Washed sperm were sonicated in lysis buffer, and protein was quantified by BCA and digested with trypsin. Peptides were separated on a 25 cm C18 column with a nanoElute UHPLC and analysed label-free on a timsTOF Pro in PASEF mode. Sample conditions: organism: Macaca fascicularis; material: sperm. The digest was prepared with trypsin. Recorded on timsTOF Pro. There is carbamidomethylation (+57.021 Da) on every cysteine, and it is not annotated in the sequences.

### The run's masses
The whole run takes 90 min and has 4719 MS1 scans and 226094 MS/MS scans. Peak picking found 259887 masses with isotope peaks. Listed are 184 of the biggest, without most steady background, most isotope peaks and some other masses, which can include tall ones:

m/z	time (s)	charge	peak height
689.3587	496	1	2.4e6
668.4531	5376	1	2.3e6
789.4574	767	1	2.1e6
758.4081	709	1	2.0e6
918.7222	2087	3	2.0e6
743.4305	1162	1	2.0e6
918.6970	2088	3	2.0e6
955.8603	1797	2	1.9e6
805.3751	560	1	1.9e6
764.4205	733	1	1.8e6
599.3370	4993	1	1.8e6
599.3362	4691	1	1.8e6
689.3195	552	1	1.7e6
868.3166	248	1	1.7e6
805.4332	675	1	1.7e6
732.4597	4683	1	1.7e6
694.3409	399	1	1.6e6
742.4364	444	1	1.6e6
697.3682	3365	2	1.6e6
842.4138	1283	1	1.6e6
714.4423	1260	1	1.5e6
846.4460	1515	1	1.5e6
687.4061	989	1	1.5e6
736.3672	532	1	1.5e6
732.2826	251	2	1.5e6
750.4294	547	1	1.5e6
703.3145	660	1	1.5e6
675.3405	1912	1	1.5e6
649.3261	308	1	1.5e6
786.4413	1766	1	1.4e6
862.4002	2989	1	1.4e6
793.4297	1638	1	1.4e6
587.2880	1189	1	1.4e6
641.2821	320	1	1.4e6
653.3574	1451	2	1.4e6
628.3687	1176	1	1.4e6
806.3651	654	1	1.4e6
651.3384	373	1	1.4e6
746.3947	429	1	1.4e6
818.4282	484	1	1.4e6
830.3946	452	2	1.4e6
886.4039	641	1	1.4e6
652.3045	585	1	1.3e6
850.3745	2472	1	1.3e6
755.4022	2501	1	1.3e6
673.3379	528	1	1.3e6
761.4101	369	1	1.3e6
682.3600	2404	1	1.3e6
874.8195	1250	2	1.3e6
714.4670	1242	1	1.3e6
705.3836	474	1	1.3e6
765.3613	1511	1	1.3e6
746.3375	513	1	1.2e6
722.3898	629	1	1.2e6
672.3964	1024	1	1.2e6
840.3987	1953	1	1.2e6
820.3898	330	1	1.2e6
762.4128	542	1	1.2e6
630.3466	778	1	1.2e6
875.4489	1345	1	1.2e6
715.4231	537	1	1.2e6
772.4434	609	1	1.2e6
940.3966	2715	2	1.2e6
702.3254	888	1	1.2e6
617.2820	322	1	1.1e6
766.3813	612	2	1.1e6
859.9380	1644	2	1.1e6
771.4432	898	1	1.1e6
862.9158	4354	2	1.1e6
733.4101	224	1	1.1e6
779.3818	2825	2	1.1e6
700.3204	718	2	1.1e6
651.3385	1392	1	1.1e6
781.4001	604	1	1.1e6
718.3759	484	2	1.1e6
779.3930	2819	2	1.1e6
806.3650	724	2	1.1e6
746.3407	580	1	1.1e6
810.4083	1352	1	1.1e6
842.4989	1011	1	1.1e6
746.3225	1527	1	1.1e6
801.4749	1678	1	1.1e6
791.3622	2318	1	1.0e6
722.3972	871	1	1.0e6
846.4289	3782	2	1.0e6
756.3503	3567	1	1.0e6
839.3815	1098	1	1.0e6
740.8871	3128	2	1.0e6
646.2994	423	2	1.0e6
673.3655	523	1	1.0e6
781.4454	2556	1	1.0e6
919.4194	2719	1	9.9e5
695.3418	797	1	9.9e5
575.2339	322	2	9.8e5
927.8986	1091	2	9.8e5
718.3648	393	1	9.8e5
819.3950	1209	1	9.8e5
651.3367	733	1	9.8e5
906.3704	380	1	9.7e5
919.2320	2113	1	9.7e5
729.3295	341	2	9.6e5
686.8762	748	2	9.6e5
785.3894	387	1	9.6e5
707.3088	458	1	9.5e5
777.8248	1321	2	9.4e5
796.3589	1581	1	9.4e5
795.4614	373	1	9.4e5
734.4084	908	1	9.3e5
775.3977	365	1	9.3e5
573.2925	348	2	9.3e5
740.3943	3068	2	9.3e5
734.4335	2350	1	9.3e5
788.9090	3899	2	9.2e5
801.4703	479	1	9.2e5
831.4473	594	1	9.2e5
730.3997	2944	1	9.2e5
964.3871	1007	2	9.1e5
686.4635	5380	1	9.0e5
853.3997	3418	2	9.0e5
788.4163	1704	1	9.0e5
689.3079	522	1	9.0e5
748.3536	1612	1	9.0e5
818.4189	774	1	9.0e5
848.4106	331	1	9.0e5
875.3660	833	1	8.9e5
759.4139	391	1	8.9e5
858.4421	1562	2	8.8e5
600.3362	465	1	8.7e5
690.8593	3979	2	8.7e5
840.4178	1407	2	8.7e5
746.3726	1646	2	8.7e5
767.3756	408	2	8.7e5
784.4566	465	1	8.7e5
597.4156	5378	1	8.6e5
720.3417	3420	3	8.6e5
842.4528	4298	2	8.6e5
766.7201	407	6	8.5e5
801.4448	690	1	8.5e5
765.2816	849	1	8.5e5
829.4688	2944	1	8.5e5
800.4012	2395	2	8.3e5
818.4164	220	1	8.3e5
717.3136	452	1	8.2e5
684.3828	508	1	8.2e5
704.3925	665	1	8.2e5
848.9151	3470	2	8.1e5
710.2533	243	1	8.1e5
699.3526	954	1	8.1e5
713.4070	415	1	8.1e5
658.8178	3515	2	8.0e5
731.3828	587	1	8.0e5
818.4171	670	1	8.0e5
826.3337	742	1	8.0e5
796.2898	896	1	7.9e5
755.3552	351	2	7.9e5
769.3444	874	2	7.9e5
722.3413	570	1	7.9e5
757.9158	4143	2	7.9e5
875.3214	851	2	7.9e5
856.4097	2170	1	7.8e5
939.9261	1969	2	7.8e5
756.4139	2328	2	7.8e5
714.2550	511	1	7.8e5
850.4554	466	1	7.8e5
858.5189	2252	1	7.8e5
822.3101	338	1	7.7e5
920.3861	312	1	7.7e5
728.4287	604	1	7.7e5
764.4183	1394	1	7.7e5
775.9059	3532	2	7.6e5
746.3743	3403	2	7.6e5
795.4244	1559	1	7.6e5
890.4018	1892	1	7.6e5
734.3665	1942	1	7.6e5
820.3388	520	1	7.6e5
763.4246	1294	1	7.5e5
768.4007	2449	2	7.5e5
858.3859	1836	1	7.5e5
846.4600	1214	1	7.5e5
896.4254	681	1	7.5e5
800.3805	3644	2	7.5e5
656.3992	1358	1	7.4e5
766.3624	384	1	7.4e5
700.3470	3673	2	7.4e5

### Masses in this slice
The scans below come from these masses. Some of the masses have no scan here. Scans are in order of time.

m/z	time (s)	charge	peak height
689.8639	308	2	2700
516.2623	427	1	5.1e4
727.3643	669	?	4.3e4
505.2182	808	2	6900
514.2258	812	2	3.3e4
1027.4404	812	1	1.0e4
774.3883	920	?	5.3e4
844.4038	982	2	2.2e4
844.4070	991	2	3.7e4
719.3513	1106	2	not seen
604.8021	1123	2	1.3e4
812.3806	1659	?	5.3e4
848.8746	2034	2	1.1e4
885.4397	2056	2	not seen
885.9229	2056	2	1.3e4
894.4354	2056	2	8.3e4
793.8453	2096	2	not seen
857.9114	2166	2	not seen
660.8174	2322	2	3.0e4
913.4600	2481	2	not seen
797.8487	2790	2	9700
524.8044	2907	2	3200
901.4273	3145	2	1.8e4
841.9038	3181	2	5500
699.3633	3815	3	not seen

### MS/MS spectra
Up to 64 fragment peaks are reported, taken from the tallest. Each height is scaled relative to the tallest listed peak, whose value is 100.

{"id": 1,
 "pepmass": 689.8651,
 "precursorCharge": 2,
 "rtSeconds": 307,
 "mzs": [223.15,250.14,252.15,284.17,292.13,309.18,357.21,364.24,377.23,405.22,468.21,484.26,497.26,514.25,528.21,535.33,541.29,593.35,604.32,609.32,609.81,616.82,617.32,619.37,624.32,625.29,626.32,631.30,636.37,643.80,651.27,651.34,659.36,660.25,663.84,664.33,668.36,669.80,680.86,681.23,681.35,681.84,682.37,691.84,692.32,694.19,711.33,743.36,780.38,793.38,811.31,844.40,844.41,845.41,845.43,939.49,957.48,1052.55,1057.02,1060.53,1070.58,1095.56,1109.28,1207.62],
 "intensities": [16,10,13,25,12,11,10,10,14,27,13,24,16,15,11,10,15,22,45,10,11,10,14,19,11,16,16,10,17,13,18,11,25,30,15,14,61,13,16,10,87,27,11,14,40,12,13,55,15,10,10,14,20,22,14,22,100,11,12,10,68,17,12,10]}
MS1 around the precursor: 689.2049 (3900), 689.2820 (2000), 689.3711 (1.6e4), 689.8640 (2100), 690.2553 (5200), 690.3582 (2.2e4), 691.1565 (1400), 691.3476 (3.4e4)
Fragment annotation:
284.17	y2 +HK
514.25	y4 +TE
743.36	y6 +TQ
844.41	y7 +T
957.48	y8 +I
1070.58	y9 +L
1207.62	y10 +H
604.32	y10++
535.33	b4
636.37	b5 +T
1095.56	b9
616.82	b10++ +H
625.29	y5-NH3
939.49	y8-H2O
1052.55	y9-H2O
292.13	b2-NH3
405.22	b3-NH3
680.86	p-H2O++
681.35	p-NH3++
ID: K[Carbamyl]HLITTQTEHK (confidence 80%) or [Carbamyl]-KHLITTQTEHK (confidence 10%)
Localization is not certain.

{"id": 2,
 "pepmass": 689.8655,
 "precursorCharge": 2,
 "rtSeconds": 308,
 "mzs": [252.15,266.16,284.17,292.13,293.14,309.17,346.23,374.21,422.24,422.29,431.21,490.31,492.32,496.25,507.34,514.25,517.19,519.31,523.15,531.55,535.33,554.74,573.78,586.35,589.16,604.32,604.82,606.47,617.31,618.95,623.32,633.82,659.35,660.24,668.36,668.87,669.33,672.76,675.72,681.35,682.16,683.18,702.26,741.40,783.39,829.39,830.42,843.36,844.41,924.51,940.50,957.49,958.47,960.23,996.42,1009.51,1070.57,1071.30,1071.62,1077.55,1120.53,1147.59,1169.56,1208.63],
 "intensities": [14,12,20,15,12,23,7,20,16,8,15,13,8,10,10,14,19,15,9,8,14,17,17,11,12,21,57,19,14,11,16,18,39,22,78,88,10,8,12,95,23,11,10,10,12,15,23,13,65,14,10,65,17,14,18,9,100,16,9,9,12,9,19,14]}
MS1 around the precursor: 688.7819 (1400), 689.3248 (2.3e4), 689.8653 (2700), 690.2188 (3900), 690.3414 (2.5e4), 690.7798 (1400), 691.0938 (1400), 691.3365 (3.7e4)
Fragment annotation:
284.17	y2 +HK
514.25	y4 +TE
844.41	y7 +TTQ
957.49	y8 +I
1070.57	y9 +L
604.32	y10++ +H
309.17	b2 +K[Carbamyl]H
535.33	b4 +LI
496.25	y4-H2O
292.13	b2-NH3
1077.55	b9-H2O
681.35	p-NH3++
ID: K[Carbamyl]HLITTQTEHK (confidence 90%)

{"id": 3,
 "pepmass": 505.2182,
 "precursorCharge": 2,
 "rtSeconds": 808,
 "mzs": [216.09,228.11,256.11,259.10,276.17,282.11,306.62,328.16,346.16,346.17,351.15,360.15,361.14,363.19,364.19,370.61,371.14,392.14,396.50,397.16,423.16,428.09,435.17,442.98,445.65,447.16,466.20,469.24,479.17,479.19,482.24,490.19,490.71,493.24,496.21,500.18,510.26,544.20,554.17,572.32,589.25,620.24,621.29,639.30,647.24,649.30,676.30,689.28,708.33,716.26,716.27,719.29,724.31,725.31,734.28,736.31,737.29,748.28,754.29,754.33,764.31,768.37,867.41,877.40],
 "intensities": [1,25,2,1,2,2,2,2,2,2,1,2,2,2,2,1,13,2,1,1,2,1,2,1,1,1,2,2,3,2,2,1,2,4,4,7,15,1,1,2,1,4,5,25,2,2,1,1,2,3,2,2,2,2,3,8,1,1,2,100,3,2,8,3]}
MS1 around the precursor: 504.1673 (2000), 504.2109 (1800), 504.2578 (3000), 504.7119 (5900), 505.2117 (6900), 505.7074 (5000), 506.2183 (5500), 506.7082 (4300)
Fragment annotation: none
ID: none found

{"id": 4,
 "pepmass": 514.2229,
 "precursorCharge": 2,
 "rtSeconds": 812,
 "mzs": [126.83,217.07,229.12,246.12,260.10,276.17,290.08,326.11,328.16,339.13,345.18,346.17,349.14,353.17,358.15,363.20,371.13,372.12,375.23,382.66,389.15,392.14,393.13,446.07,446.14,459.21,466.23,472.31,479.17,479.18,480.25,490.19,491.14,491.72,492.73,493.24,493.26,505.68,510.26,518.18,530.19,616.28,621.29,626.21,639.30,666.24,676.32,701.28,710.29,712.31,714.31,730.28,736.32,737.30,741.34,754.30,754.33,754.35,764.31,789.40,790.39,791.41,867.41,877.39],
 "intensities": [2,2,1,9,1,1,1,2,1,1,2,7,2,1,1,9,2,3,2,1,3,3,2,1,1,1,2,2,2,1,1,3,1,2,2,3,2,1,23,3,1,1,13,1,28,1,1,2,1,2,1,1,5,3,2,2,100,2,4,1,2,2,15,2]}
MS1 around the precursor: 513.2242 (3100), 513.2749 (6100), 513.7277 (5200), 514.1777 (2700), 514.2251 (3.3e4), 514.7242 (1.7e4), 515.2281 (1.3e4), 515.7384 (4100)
Fragment annotation:
363.20	y3 +STR
510.26	y4 +F
639.30	y5 +E
754.33	y6 +D
867.41	y7 +I
389.15	b3 +CID
345.18	y3-H2O
346.17	y3-NH3
493.24	y4-NH3
621.29	y5-H2O
736.32	y6-H2O
737.30	y6-NH3
371.13	b3-H2O
246.12	a2
229.12	int ID
ID: CIDEFSTR (confidence 99%)

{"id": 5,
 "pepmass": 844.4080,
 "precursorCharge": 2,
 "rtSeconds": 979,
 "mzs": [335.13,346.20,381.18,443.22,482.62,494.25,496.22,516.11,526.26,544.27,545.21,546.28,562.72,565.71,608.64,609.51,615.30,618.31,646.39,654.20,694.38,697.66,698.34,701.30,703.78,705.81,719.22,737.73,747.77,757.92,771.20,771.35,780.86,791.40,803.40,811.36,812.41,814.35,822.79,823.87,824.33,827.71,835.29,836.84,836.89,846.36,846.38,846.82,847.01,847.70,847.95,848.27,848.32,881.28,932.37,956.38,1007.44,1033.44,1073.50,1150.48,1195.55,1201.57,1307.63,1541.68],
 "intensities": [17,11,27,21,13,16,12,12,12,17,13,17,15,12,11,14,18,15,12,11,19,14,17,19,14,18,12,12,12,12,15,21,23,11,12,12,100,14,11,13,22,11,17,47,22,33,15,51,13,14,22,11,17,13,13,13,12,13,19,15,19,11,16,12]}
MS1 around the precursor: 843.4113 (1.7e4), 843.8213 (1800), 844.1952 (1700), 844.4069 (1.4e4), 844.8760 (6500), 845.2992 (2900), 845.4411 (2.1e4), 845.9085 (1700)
Fragment annotation:
381.18	y3 +SM[Oxidation]K
494.25	y4 +I
694.38	y6 +SL
1073.50	y9 +ESY
443.22	b4
544.27	b5 +T
615.30	b6 +A
1307.63	b12
1541.68	b14 +SM[Oxidation]
771.35	b14++
526.26	b5-H2O
814.35	b8-NH3
812.41	p-CH4SO++
ID: KAQDTAESYSLISM[Oxidation]K (confidence 90%)

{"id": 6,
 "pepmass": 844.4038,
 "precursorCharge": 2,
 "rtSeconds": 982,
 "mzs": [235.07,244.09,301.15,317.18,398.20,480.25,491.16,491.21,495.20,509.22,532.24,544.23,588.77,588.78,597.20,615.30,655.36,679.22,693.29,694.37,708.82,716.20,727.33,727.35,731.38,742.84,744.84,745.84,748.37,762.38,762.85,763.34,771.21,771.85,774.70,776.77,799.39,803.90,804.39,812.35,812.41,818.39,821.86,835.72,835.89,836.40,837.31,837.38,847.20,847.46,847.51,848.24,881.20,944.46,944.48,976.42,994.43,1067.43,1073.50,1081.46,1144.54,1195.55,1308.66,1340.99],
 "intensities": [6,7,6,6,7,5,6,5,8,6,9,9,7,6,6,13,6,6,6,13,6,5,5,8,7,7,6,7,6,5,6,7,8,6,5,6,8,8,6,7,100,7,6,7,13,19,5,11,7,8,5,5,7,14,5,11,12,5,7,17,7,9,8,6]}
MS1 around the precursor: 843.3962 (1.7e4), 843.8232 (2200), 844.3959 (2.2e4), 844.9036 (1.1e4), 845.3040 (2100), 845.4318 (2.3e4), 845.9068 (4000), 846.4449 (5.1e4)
Same precursor as scan 5 and at about the same time. The peaks in common include scan 5's b6, y6 and y9.
Fragment annotation:
694.37	y6
944.46	y8 +SY
1073.50	y9 +E
1144.54	y10 +A
744.84	y13++ +QDT
615.30	b6
994.43	b9 +ESY
1081.46	b10 +S
317.18	y3-CH4SO
771.85	y14-NH3++
976.42	b9-H2O
532.24	b10-H2O++
588.77	b11-H2O++
812.41	p-CH4SO++
835.89	p-NH3++
836.40	p-NH3++ iso1
ID: KAQDTAESYSLISM[Oxidation]K (confidence 90%)

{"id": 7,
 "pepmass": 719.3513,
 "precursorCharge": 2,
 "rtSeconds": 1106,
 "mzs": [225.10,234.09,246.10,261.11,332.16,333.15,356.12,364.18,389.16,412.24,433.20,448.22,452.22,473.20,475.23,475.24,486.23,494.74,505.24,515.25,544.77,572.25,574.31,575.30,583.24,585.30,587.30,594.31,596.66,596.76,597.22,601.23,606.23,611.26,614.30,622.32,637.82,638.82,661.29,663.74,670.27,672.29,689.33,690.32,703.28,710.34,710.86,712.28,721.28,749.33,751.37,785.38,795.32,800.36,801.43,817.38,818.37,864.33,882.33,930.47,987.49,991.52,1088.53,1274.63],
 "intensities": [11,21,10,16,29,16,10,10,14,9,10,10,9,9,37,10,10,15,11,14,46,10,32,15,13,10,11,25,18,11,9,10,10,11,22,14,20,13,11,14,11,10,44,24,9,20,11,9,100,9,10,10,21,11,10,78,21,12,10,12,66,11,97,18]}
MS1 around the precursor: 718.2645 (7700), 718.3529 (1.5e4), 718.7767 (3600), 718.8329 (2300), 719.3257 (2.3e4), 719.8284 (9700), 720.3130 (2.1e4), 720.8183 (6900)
Fragment annotation:
475.24	y3 +HYR
574.31	y4 +V
689.33	y5 +D
817.38	y6 +Q
930.47	y7 +L
987.49	y8 +G
1088.53	y9 +T
544.77	y9++
594.31	y10++ +V
1274.63	y11 +S
637.82	y11++
800.36	y6-NH3
585.30	y10-H2O++
332.16	b3-H2O
433.20	b4-H2O
710.34	p-H2O++
ID: YSVTGLQDVHYR (confidence 99%)

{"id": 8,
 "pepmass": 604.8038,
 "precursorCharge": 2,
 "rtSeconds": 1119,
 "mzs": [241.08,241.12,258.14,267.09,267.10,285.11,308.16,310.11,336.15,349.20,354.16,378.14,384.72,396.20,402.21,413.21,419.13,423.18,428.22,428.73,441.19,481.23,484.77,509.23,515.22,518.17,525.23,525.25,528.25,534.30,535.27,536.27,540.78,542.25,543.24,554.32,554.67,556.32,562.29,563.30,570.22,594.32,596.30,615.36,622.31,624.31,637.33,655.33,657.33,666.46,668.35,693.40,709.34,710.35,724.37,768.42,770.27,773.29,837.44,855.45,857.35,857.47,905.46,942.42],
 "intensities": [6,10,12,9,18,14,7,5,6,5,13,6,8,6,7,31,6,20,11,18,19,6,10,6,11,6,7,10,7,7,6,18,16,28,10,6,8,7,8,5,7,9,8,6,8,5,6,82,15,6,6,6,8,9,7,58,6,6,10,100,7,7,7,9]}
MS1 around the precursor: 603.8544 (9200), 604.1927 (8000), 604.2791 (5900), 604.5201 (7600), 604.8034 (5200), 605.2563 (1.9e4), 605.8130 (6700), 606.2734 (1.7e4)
Fragment annotation:
413.21	y3 +HEK
542.25	y4 +E
655.33	y5 +L
768.42	y6 +L
384.72	y6++
855.45	y7 +S
428.22	y7++
484.77	y8++ +I
241.08	b2 +[Glu->pyro-Glu]-EE
354.16	b3 +I
441.19	b4 +S
258.14	y2-H2O
525.23	y4-NH3
637.33	y5-H2O
837.44	y7-H2O
540.78	y9-NH3++
336.15	b3-H2O
423.18	b4-H2O
536.27	b5-H2O
596.30	p-NH3++
267.10	int EH
509.23	int LEHE
ID: [Glu->pyro-Glu]-EEISLLEHEK (confidence 75%) or another sequence or form (confidence 25%)

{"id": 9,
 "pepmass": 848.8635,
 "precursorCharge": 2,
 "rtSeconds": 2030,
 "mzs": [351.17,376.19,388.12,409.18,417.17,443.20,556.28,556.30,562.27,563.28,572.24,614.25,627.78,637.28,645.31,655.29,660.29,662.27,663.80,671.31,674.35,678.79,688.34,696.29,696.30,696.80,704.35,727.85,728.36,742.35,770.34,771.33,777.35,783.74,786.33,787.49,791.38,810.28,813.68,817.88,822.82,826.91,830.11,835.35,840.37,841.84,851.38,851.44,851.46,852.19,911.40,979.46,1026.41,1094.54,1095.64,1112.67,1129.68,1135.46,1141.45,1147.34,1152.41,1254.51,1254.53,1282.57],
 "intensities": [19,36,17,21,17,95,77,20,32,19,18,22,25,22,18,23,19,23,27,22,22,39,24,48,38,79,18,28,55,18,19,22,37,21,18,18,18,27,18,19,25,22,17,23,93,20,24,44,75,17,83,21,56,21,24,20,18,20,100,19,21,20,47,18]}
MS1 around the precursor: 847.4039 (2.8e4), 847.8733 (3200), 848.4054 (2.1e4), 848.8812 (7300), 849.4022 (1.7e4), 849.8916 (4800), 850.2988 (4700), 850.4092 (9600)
Fragment annotation:
376.19	y3 +SNR
562.27	y4 +W
911.40	y7 +GEY
1026.41	y8 +D
1141.45	y9 +D
1254.53	y10 +L
627.78	y10++
696.30	y11++ +H
443.20	b4
556.28	b5 +L
671.31	b6 +D
786.33	b7 +D
1135.46	b10 +GEY
840.37	p-NH3++
ID: GTFHLDDGEYWSNR (confidence 99%)

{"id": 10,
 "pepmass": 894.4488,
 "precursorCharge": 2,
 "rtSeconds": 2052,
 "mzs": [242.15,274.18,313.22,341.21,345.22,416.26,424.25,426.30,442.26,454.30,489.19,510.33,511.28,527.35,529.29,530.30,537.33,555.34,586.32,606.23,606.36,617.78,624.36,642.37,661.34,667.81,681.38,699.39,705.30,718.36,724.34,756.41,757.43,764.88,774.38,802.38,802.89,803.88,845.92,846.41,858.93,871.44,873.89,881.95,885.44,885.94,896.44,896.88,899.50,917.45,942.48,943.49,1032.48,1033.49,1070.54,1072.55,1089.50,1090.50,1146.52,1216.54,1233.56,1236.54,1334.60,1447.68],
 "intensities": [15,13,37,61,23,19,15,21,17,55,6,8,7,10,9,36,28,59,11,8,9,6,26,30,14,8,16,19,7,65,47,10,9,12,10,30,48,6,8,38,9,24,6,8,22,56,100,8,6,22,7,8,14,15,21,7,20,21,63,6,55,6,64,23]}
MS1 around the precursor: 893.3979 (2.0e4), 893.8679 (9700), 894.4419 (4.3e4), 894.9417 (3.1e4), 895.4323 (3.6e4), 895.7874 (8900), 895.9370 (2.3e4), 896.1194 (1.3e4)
Fragment annotation:
274.18	y2 +VR
345.22	y3 +A
416.26	y4 +A
530.30	y5 +N
661.34	y6 +M
718.36	y7 +G
846.41	y8 +Q
917.45	y9 +A
1032.48	y10 +D
1089.50	y11 +G
1146.52	y12 +G
1233.56	y13 +S
1334.60	y14 +T
667.81	y14++
1447.68	y15 +L
724.34	y15++
802.38	y17++ +GV
858.93	y18++ +I
242.15	b3 +AIG
341.21	b4 +V
454.30	b5 +L
555.34	b6 +T
642.37	b7 +S
699.39	b8 +G
756.41	b9 +G
871.44	b10 +D
942.48	b11 +A
1070.54	b12 +Q
1216.54	y13-NH3
764.88	y16-H2O++
537.33	b6-H2O
624.36	b7-H2O
681.38	b8-H2O
313.22	a4
426.30	a5
527.35	a6
885.44	p-H2O++
885.94	p-NH3++
802.89	y17++ iso1
943.49	b11 iso1
1033.49	y10 iso1
1090.50	y11 iso1
ID: AIGVLTSGGDAQGMNAAVR (confidence 99%)

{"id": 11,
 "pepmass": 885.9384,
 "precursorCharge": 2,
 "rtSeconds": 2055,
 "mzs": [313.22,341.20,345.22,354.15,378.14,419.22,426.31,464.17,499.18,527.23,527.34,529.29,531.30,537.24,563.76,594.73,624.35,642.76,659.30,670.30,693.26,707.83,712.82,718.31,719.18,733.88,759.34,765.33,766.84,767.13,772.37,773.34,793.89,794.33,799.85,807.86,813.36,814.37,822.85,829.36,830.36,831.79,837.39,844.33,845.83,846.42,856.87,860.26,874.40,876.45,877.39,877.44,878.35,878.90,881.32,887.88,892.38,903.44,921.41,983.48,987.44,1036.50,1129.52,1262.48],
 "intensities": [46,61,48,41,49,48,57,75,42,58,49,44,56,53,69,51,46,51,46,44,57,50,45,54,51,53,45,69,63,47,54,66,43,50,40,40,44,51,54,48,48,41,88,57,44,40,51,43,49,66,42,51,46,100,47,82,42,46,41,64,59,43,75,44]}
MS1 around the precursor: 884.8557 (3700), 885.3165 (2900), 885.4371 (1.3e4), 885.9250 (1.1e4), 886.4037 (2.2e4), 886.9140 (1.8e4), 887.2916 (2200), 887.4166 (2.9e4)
Fragment annotation: none
ID: unidentified

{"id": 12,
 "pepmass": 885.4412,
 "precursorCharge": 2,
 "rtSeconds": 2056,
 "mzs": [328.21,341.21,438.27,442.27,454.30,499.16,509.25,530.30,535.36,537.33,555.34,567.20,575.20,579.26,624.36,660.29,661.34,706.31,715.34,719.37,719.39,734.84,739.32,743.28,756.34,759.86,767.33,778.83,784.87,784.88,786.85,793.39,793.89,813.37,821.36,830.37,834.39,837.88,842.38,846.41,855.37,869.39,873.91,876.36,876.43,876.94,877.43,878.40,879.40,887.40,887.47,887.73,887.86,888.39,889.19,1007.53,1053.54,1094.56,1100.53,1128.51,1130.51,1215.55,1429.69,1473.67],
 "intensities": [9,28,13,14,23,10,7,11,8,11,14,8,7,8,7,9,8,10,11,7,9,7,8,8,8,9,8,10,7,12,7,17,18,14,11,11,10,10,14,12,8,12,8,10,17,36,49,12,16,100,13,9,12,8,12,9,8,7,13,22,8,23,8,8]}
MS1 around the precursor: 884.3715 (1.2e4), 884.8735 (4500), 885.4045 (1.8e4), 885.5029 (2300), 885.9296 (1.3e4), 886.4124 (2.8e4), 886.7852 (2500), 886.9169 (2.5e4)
Fragment annotation:
530.30	y5
661.34	y6 +M
846.41	y8 +QG
1128.51	y12
1215.55	y13 +S
1429.69	y15 +LT
715.34	y15++
793.39	y17++ +GV
341.21	b4
454.30	b5 +L
555.34	b6 +T
784.88	y17-NH3++
537.33	b6-H2O
624.36	b7-H2O
876.43	p-H2O++
876.94	p-NH3++
793.89	y17++ iso1
ID: AIGVLTSGGD[Dehydrated]AQGMNAAVR (confidence 35%) or another sequence or form (confidence 65%)

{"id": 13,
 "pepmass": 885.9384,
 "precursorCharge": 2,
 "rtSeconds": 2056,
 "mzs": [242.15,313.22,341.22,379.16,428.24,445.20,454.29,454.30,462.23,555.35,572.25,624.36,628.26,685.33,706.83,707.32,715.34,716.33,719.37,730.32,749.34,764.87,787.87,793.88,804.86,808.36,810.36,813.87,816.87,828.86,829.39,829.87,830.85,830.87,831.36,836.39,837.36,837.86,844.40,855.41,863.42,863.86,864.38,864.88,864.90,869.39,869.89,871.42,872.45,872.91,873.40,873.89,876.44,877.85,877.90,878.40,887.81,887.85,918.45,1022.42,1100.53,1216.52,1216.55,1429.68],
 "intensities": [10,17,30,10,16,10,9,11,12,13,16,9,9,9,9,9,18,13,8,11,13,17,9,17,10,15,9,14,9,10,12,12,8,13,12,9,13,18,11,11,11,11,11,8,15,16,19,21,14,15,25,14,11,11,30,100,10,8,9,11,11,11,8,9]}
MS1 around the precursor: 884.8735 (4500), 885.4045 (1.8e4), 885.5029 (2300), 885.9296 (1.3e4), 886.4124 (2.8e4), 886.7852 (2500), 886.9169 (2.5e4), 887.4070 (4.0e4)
Fragment annotation:
829.39	y8
1216.55	y13
793.88	y17++
242.15	b3 +AIG
341.22	b4 +V
454.30	b5 +L
555.35	b6 +T
706.83	y15-H2O++
707.32	y15-NH3++
624.36	b7-H2O
313.22	a4
ID: AIGVLTSGGDAQGMN[Ammonia-loss]AAVR (confidence 20%) or AIGVLTSGGDAQ[Ammonia-loss]GMNAAVR (confidence 15%) or another sequence or form (confidence 65%)
Localization is not certain.

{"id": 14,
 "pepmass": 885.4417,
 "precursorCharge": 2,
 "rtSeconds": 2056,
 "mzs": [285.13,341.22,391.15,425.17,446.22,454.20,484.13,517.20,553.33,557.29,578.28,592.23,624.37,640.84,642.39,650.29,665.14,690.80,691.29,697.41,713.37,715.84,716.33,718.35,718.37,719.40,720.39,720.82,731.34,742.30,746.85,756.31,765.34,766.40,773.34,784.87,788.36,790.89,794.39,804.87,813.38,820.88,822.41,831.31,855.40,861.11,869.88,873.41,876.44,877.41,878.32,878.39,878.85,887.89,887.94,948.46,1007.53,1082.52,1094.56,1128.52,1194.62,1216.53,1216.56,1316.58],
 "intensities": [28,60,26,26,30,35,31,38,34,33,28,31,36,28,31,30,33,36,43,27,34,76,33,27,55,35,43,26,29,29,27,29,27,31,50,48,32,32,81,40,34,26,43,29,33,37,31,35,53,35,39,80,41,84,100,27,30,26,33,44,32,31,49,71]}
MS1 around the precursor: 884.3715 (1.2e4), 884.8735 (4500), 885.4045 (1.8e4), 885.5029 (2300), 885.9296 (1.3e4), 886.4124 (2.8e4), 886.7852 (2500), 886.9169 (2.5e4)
Fragment annotation:
718.37	y7
1128.52	y12
1316.58	y14 +TS
341.22	b4
642.39	b7 +LTS
650.29	y14-NH3++
784.87	y17-NH3++
624.37	b7-H2O
876.44	p-H2O++
ID: AIGVLTSGGD[Dehydrated]AQGMNAAVR (confidence 35%) or another sequence or form (confidence 65%)

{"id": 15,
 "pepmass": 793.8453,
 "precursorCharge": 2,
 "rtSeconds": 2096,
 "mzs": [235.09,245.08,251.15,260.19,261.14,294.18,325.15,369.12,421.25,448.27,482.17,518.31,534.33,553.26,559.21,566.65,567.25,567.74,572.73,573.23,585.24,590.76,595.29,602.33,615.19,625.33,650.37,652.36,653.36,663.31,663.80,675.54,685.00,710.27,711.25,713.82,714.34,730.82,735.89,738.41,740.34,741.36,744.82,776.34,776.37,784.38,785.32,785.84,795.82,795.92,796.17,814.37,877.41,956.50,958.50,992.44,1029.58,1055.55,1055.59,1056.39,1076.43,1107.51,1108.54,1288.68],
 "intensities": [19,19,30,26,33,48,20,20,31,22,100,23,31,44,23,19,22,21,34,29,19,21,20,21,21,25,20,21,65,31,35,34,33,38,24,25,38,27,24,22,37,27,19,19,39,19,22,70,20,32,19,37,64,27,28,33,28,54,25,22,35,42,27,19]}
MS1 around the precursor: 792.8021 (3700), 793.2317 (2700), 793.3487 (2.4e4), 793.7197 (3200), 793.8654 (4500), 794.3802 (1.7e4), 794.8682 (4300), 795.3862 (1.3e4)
Fragment annotation:
294.18	y2 +FK
625.33	y5 +ISM
877.41	y7 +HD
992.44	y8 +D
553.26	y9++ +I
663.31	y11++ +GY
713.82	y12++ +T
482.17	b4
710.27	b6 +ID
572.73	b10-H2O++
785.32	p-NH3++
ID: CTGYIDHDISMFK (confidence 99%)

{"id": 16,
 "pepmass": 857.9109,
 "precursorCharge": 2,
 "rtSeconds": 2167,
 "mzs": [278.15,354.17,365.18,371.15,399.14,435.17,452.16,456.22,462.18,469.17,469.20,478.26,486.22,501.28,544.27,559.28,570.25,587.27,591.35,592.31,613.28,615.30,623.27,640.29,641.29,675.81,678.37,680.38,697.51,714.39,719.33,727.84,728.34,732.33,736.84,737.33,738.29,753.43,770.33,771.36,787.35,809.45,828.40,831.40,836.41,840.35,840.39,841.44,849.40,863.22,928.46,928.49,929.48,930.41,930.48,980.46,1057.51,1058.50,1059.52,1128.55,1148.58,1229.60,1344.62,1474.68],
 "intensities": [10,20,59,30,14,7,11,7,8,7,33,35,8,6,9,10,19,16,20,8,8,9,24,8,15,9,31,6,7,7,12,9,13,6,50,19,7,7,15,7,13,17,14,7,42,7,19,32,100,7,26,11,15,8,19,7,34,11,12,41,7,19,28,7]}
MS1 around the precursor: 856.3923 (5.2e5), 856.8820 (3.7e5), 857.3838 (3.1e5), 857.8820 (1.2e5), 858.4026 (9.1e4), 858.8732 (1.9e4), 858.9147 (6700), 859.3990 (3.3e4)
Fragment annotation:
278.15	y2 +MK
365.18	y3 +S
478.26	y4 +I
591.35	y5 +L
678.37	y6 +S
841.44	y7 +Y
928.46	y8 +S
1057.51	y9 +E
1128.55	y10 +A
1229.60	y11 +T
615.30	y11++
1344.62	y12 +D
736.84	y13++ +Q
486.22	b4
587.27	b5 +T
787.35	b7 +AE
719.33	b13++
727.84	y13-H2O++
354.17	b3-NH3
469.20	b4-NH3
570.25	b5-NH3
640.29	b6-H2O
641.29	b6-NH3
770.33	b7-NH3
559.28	a5
849.40	p-NH3++
728.34	y13-H2O++ iso1
ID: K[Carbamyl]AQDTAESYSLISMK (confidence 60%) or [Carbamyl]-KAQDTAESYSLISMK (confidence 30%)
Localization is not certain.

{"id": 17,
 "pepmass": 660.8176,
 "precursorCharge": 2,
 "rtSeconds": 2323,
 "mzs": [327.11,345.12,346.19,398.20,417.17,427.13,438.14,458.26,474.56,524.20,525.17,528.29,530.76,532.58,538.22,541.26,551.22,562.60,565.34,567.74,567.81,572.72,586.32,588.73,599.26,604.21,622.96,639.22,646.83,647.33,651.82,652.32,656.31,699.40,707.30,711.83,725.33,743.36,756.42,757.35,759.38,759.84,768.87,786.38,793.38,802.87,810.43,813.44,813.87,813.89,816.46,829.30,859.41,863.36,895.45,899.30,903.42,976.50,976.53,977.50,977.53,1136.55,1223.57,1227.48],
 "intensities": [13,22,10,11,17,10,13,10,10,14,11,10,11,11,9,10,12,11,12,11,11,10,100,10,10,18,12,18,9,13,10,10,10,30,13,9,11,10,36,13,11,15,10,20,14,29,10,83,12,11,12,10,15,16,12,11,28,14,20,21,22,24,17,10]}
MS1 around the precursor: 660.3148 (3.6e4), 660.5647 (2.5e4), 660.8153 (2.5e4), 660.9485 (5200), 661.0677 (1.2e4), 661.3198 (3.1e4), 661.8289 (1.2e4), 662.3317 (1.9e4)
Fragment annotation:
458.26	y4
586.32	y6 +GA
699.40	y7 +I
756.42	y8 +G
813.44	y9 +G
976.50	y10 +Y
1136.55	y11 +C
1223.57	y12 +S
345.12	b3 +PSC
863.36	b9
327.11	b3-H2O
604.21	b6-H2O
651.82	p-H2O++
438.14	int CYGG
652.32	p-H2O++ iso1
ID: PSCYGGIGAPVSR (confidence 99%)

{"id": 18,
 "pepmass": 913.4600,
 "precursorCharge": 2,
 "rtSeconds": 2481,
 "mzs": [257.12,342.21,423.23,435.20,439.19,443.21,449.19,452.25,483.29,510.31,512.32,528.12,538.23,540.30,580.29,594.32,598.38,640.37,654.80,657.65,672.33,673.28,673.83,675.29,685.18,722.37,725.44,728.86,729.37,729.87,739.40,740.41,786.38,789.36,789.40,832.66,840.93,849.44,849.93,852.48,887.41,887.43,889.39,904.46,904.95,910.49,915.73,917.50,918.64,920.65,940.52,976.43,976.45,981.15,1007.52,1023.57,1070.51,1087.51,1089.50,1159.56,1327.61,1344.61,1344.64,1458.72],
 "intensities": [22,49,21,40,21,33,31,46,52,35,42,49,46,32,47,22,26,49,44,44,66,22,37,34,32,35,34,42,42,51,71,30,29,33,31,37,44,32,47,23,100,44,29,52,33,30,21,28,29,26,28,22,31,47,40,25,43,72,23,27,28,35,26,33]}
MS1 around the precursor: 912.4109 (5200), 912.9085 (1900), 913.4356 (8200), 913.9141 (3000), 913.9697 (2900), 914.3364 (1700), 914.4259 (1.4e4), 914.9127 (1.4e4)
Fragment annotation:
449.19	y3 +CNR
673.28	y5 +HS
786.38	y6 +L
887.41	y7 +T
1087.51	y9 +LS
672.33	y12++ +GQA
728.86	y13++ +L
849.44	y15++ +QL
257.12	b3 +GAQ
483.29	b5 +LL
540.30	b6 +G
739.40	b8 +QA
852.48	b9 +L
1070.51	y9-NH3
840.93	y15-NH3++
722.37	b8-NH3
512.32	a6
904.46	p-H2O++
904.95	p-NH3++
729.37	y13++ iso1
729.87	y13++ iso2
ID: GAQLLGQALSTLHSCNR (confidence 99%)

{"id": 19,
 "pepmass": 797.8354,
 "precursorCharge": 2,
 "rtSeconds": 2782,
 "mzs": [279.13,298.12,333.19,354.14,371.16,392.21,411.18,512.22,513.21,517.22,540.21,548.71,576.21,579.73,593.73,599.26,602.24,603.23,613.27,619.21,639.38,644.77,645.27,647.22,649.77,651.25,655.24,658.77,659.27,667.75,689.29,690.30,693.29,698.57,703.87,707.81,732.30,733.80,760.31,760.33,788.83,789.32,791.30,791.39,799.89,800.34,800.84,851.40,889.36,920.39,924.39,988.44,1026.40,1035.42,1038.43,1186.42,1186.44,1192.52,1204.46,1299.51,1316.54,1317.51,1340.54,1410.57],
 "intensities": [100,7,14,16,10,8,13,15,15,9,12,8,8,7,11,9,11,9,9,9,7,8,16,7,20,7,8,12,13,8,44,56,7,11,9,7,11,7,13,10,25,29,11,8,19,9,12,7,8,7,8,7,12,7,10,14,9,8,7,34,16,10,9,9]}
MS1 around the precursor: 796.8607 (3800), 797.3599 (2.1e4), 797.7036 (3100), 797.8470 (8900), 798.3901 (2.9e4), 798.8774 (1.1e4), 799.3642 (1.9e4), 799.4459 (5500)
Fragment annotation:
279.13	y2 +PY
392.21	y3 +L
689.29	y5 +HC
760.33	y6 +A
1038.43	y8 +DY
733.80	y13++
371.16	b5
602.24	b11++
1316.54	b12 +L
658.77	b12++
354.14	b5-NH3
540.21	b6-NH3
655.24	b7-NH3
889.36	b9-NH3
1026.40	b10-NH3
513.21	b10-H2O++
1186.44	b11-NH3
593.73	b11-NH3++
1299.51	b12-NH3
649.77	b12-H2O++
788.83	p-H2O++
789.32	p-NH3++
411.18	int HCL
659.27	b12++ iso1
ID: QGAGGWDYAHCLPY (confidence 80%) or another sequence or form (confidence 20%)

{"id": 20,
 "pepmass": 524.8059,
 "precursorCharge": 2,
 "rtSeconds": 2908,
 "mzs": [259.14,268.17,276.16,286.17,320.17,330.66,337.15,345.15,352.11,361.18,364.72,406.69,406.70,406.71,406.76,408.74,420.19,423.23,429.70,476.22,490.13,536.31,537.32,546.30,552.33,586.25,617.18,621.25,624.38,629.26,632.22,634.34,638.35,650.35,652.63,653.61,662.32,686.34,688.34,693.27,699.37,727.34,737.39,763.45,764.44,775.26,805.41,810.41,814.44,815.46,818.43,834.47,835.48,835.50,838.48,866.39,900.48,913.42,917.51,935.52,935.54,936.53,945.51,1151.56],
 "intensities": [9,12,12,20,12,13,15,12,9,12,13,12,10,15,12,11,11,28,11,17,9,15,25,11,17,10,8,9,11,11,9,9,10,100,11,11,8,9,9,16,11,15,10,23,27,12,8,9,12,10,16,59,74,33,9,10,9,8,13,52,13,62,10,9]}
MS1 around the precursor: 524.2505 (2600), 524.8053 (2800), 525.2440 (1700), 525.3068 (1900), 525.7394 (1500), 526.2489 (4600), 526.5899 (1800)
Fragment annotation:
423.23	y3 +FTR
536.31	y4 +L
650.35	y5 +N
763.45	y6 +L
834.47	y7 +A
935.54	y8 +T
286.17	b3 +ITA
259.14	y2-NH3
408.74	y7-H2O++
917.51	y8-H2O
268.17	b3-H2O
ID: ITALNLFTR (confidence 99%)

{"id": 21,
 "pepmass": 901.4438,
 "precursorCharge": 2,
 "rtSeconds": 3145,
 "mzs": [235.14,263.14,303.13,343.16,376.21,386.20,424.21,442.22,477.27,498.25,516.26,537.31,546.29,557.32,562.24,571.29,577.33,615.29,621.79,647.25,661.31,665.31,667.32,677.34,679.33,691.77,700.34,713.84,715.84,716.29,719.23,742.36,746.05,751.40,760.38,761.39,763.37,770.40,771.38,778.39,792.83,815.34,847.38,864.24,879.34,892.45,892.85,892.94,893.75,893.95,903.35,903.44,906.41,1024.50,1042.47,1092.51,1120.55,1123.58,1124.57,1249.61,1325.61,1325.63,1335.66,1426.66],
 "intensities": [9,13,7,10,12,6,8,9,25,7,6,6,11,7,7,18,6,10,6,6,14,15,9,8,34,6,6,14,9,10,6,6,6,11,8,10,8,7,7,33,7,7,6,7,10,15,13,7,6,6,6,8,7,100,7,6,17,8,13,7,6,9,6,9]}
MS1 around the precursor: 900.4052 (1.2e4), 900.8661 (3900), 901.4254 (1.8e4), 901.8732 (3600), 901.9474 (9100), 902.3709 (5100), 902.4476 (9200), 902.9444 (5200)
Fragment annotation:
424.21	y3 +NYK
571.29	y4 +F
1024.50	y9
1123.58	y10 +V
1325.63	y12 +SD
1426.66	y13 +T
713.84	y13++
770.40	y14++ +L
263.14	b2 +VY
376.21	b3 +L
477.27	b4 +T
679.33	b6 +SD
778.39	b7 +V
761.39	y14-H2O++
546.29	b5-H2O
661.31	b6-H2O
760.38	b7-H2O
235.14	a2
892.45	p-H2O++
892.94	p-NH3++
ID: VYLTSDVPVEGAFNYK (confidence 90%)

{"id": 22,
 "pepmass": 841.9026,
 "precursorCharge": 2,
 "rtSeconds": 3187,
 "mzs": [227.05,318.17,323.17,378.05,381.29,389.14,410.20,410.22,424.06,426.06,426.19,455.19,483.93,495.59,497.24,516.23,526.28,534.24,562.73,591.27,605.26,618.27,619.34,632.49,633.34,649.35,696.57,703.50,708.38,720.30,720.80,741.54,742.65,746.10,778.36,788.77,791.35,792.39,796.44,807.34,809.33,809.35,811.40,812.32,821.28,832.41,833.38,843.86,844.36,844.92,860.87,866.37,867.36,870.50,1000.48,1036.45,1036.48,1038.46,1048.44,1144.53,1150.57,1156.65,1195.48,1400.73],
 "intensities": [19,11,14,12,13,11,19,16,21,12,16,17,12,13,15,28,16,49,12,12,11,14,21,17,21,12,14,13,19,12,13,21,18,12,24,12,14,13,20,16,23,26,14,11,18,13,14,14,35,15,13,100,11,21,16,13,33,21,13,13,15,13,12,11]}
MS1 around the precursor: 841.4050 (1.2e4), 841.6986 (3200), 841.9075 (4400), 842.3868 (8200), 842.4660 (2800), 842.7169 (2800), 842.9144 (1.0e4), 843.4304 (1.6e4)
Fragment annotation:
809.35	y8
866.37	y9 +G
1036.48	y11 +GI
791.35	y8-H2O
ID: IGSEFIGIGGNYDGAGR (confidence 60%) or another sequence or form (confidence 40%)

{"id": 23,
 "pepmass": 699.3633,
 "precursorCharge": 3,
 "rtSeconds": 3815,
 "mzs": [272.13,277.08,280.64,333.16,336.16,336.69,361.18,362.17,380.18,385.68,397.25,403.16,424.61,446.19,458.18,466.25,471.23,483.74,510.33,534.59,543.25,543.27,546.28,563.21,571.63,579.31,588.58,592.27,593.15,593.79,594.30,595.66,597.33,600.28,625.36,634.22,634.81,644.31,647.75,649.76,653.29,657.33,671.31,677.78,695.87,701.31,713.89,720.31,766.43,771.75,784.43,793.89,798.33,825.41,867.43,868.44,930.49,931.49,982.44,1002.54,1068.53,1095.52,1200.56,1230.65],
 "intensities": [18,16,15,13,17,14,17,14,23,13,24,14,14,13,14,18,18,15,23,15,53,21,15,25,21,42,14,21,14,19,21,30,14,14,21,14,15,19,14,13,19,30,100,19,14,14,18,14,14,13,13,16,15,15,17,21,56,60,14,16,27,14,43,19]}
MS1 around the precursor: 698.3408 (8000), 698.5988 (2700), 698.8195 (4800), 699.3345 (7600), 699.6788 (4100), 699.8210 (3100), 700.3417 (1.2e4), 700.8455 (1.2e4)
Fragment annotation:
397.25	y3 +LHK
510.33	y4 +I
625.36	y5 +D
930.49	y8 +FGT
380.18	b5
543.25	b6 +Y
671.31	b7 +Q
867.43	b9 +PV
1095.52	b11 +VE
362.17	b5-H2O
653.29	b7-H2O
931.49	y8 iso1
ID: PGGPAYQPVVEAFGTDILHK (confidence 90%)

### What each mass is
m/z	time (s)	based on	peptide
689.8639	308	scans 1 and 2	K[Carbamyl]HLITTQTEHK
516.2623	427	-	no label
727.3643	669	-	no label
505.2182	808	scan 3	no label
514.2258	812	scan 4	CIDEFSTR
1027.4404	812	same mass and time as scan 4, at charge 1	CIDEFSTR
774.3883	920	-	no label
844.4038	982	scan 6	KAQDTAESYSLISM[Oxidation]K
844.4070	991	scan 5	KAQDTAESYSLISM[Oxidation]K
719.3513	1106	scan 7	YSVTGLQDVHYR
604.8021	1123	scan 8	[Glu->pyro-Glu]-EEISLLEHEK (uncertain)
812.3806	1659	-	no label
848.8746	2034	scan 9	GTFHLDDGEYWSNR
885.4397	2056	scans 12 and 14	AIGVLTSGGD[Dehydrated]AQGMNAAVR (only a guess)
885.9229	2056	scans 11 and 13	AIGVLTSGGDAQGMN[Ammonia-loss]AAVR (only a guess)
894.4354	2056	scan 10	AIGVLTSGGDAQGMNAAVR
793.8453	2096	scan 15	CTGYIDHDISMFK
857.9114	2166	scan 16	K[Carbamyl]AQDTAESYSLISMK (site uncertain)
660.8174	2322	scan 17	PSCYGGIGAPVSR
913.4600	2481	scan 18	GAQLLGQALSTLHSCNR
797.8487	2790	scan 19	QGAGGWDYAHCLPY (uncertain)
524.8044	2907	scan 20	ITALNLFTR
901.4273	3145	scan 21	VYLTSDVPVEGAFNYK
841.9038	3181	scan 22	IGSEFIGIGGNYDGAGR (uncertain)
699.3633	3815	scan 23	PGGPAYQPVVEAFGTDILHK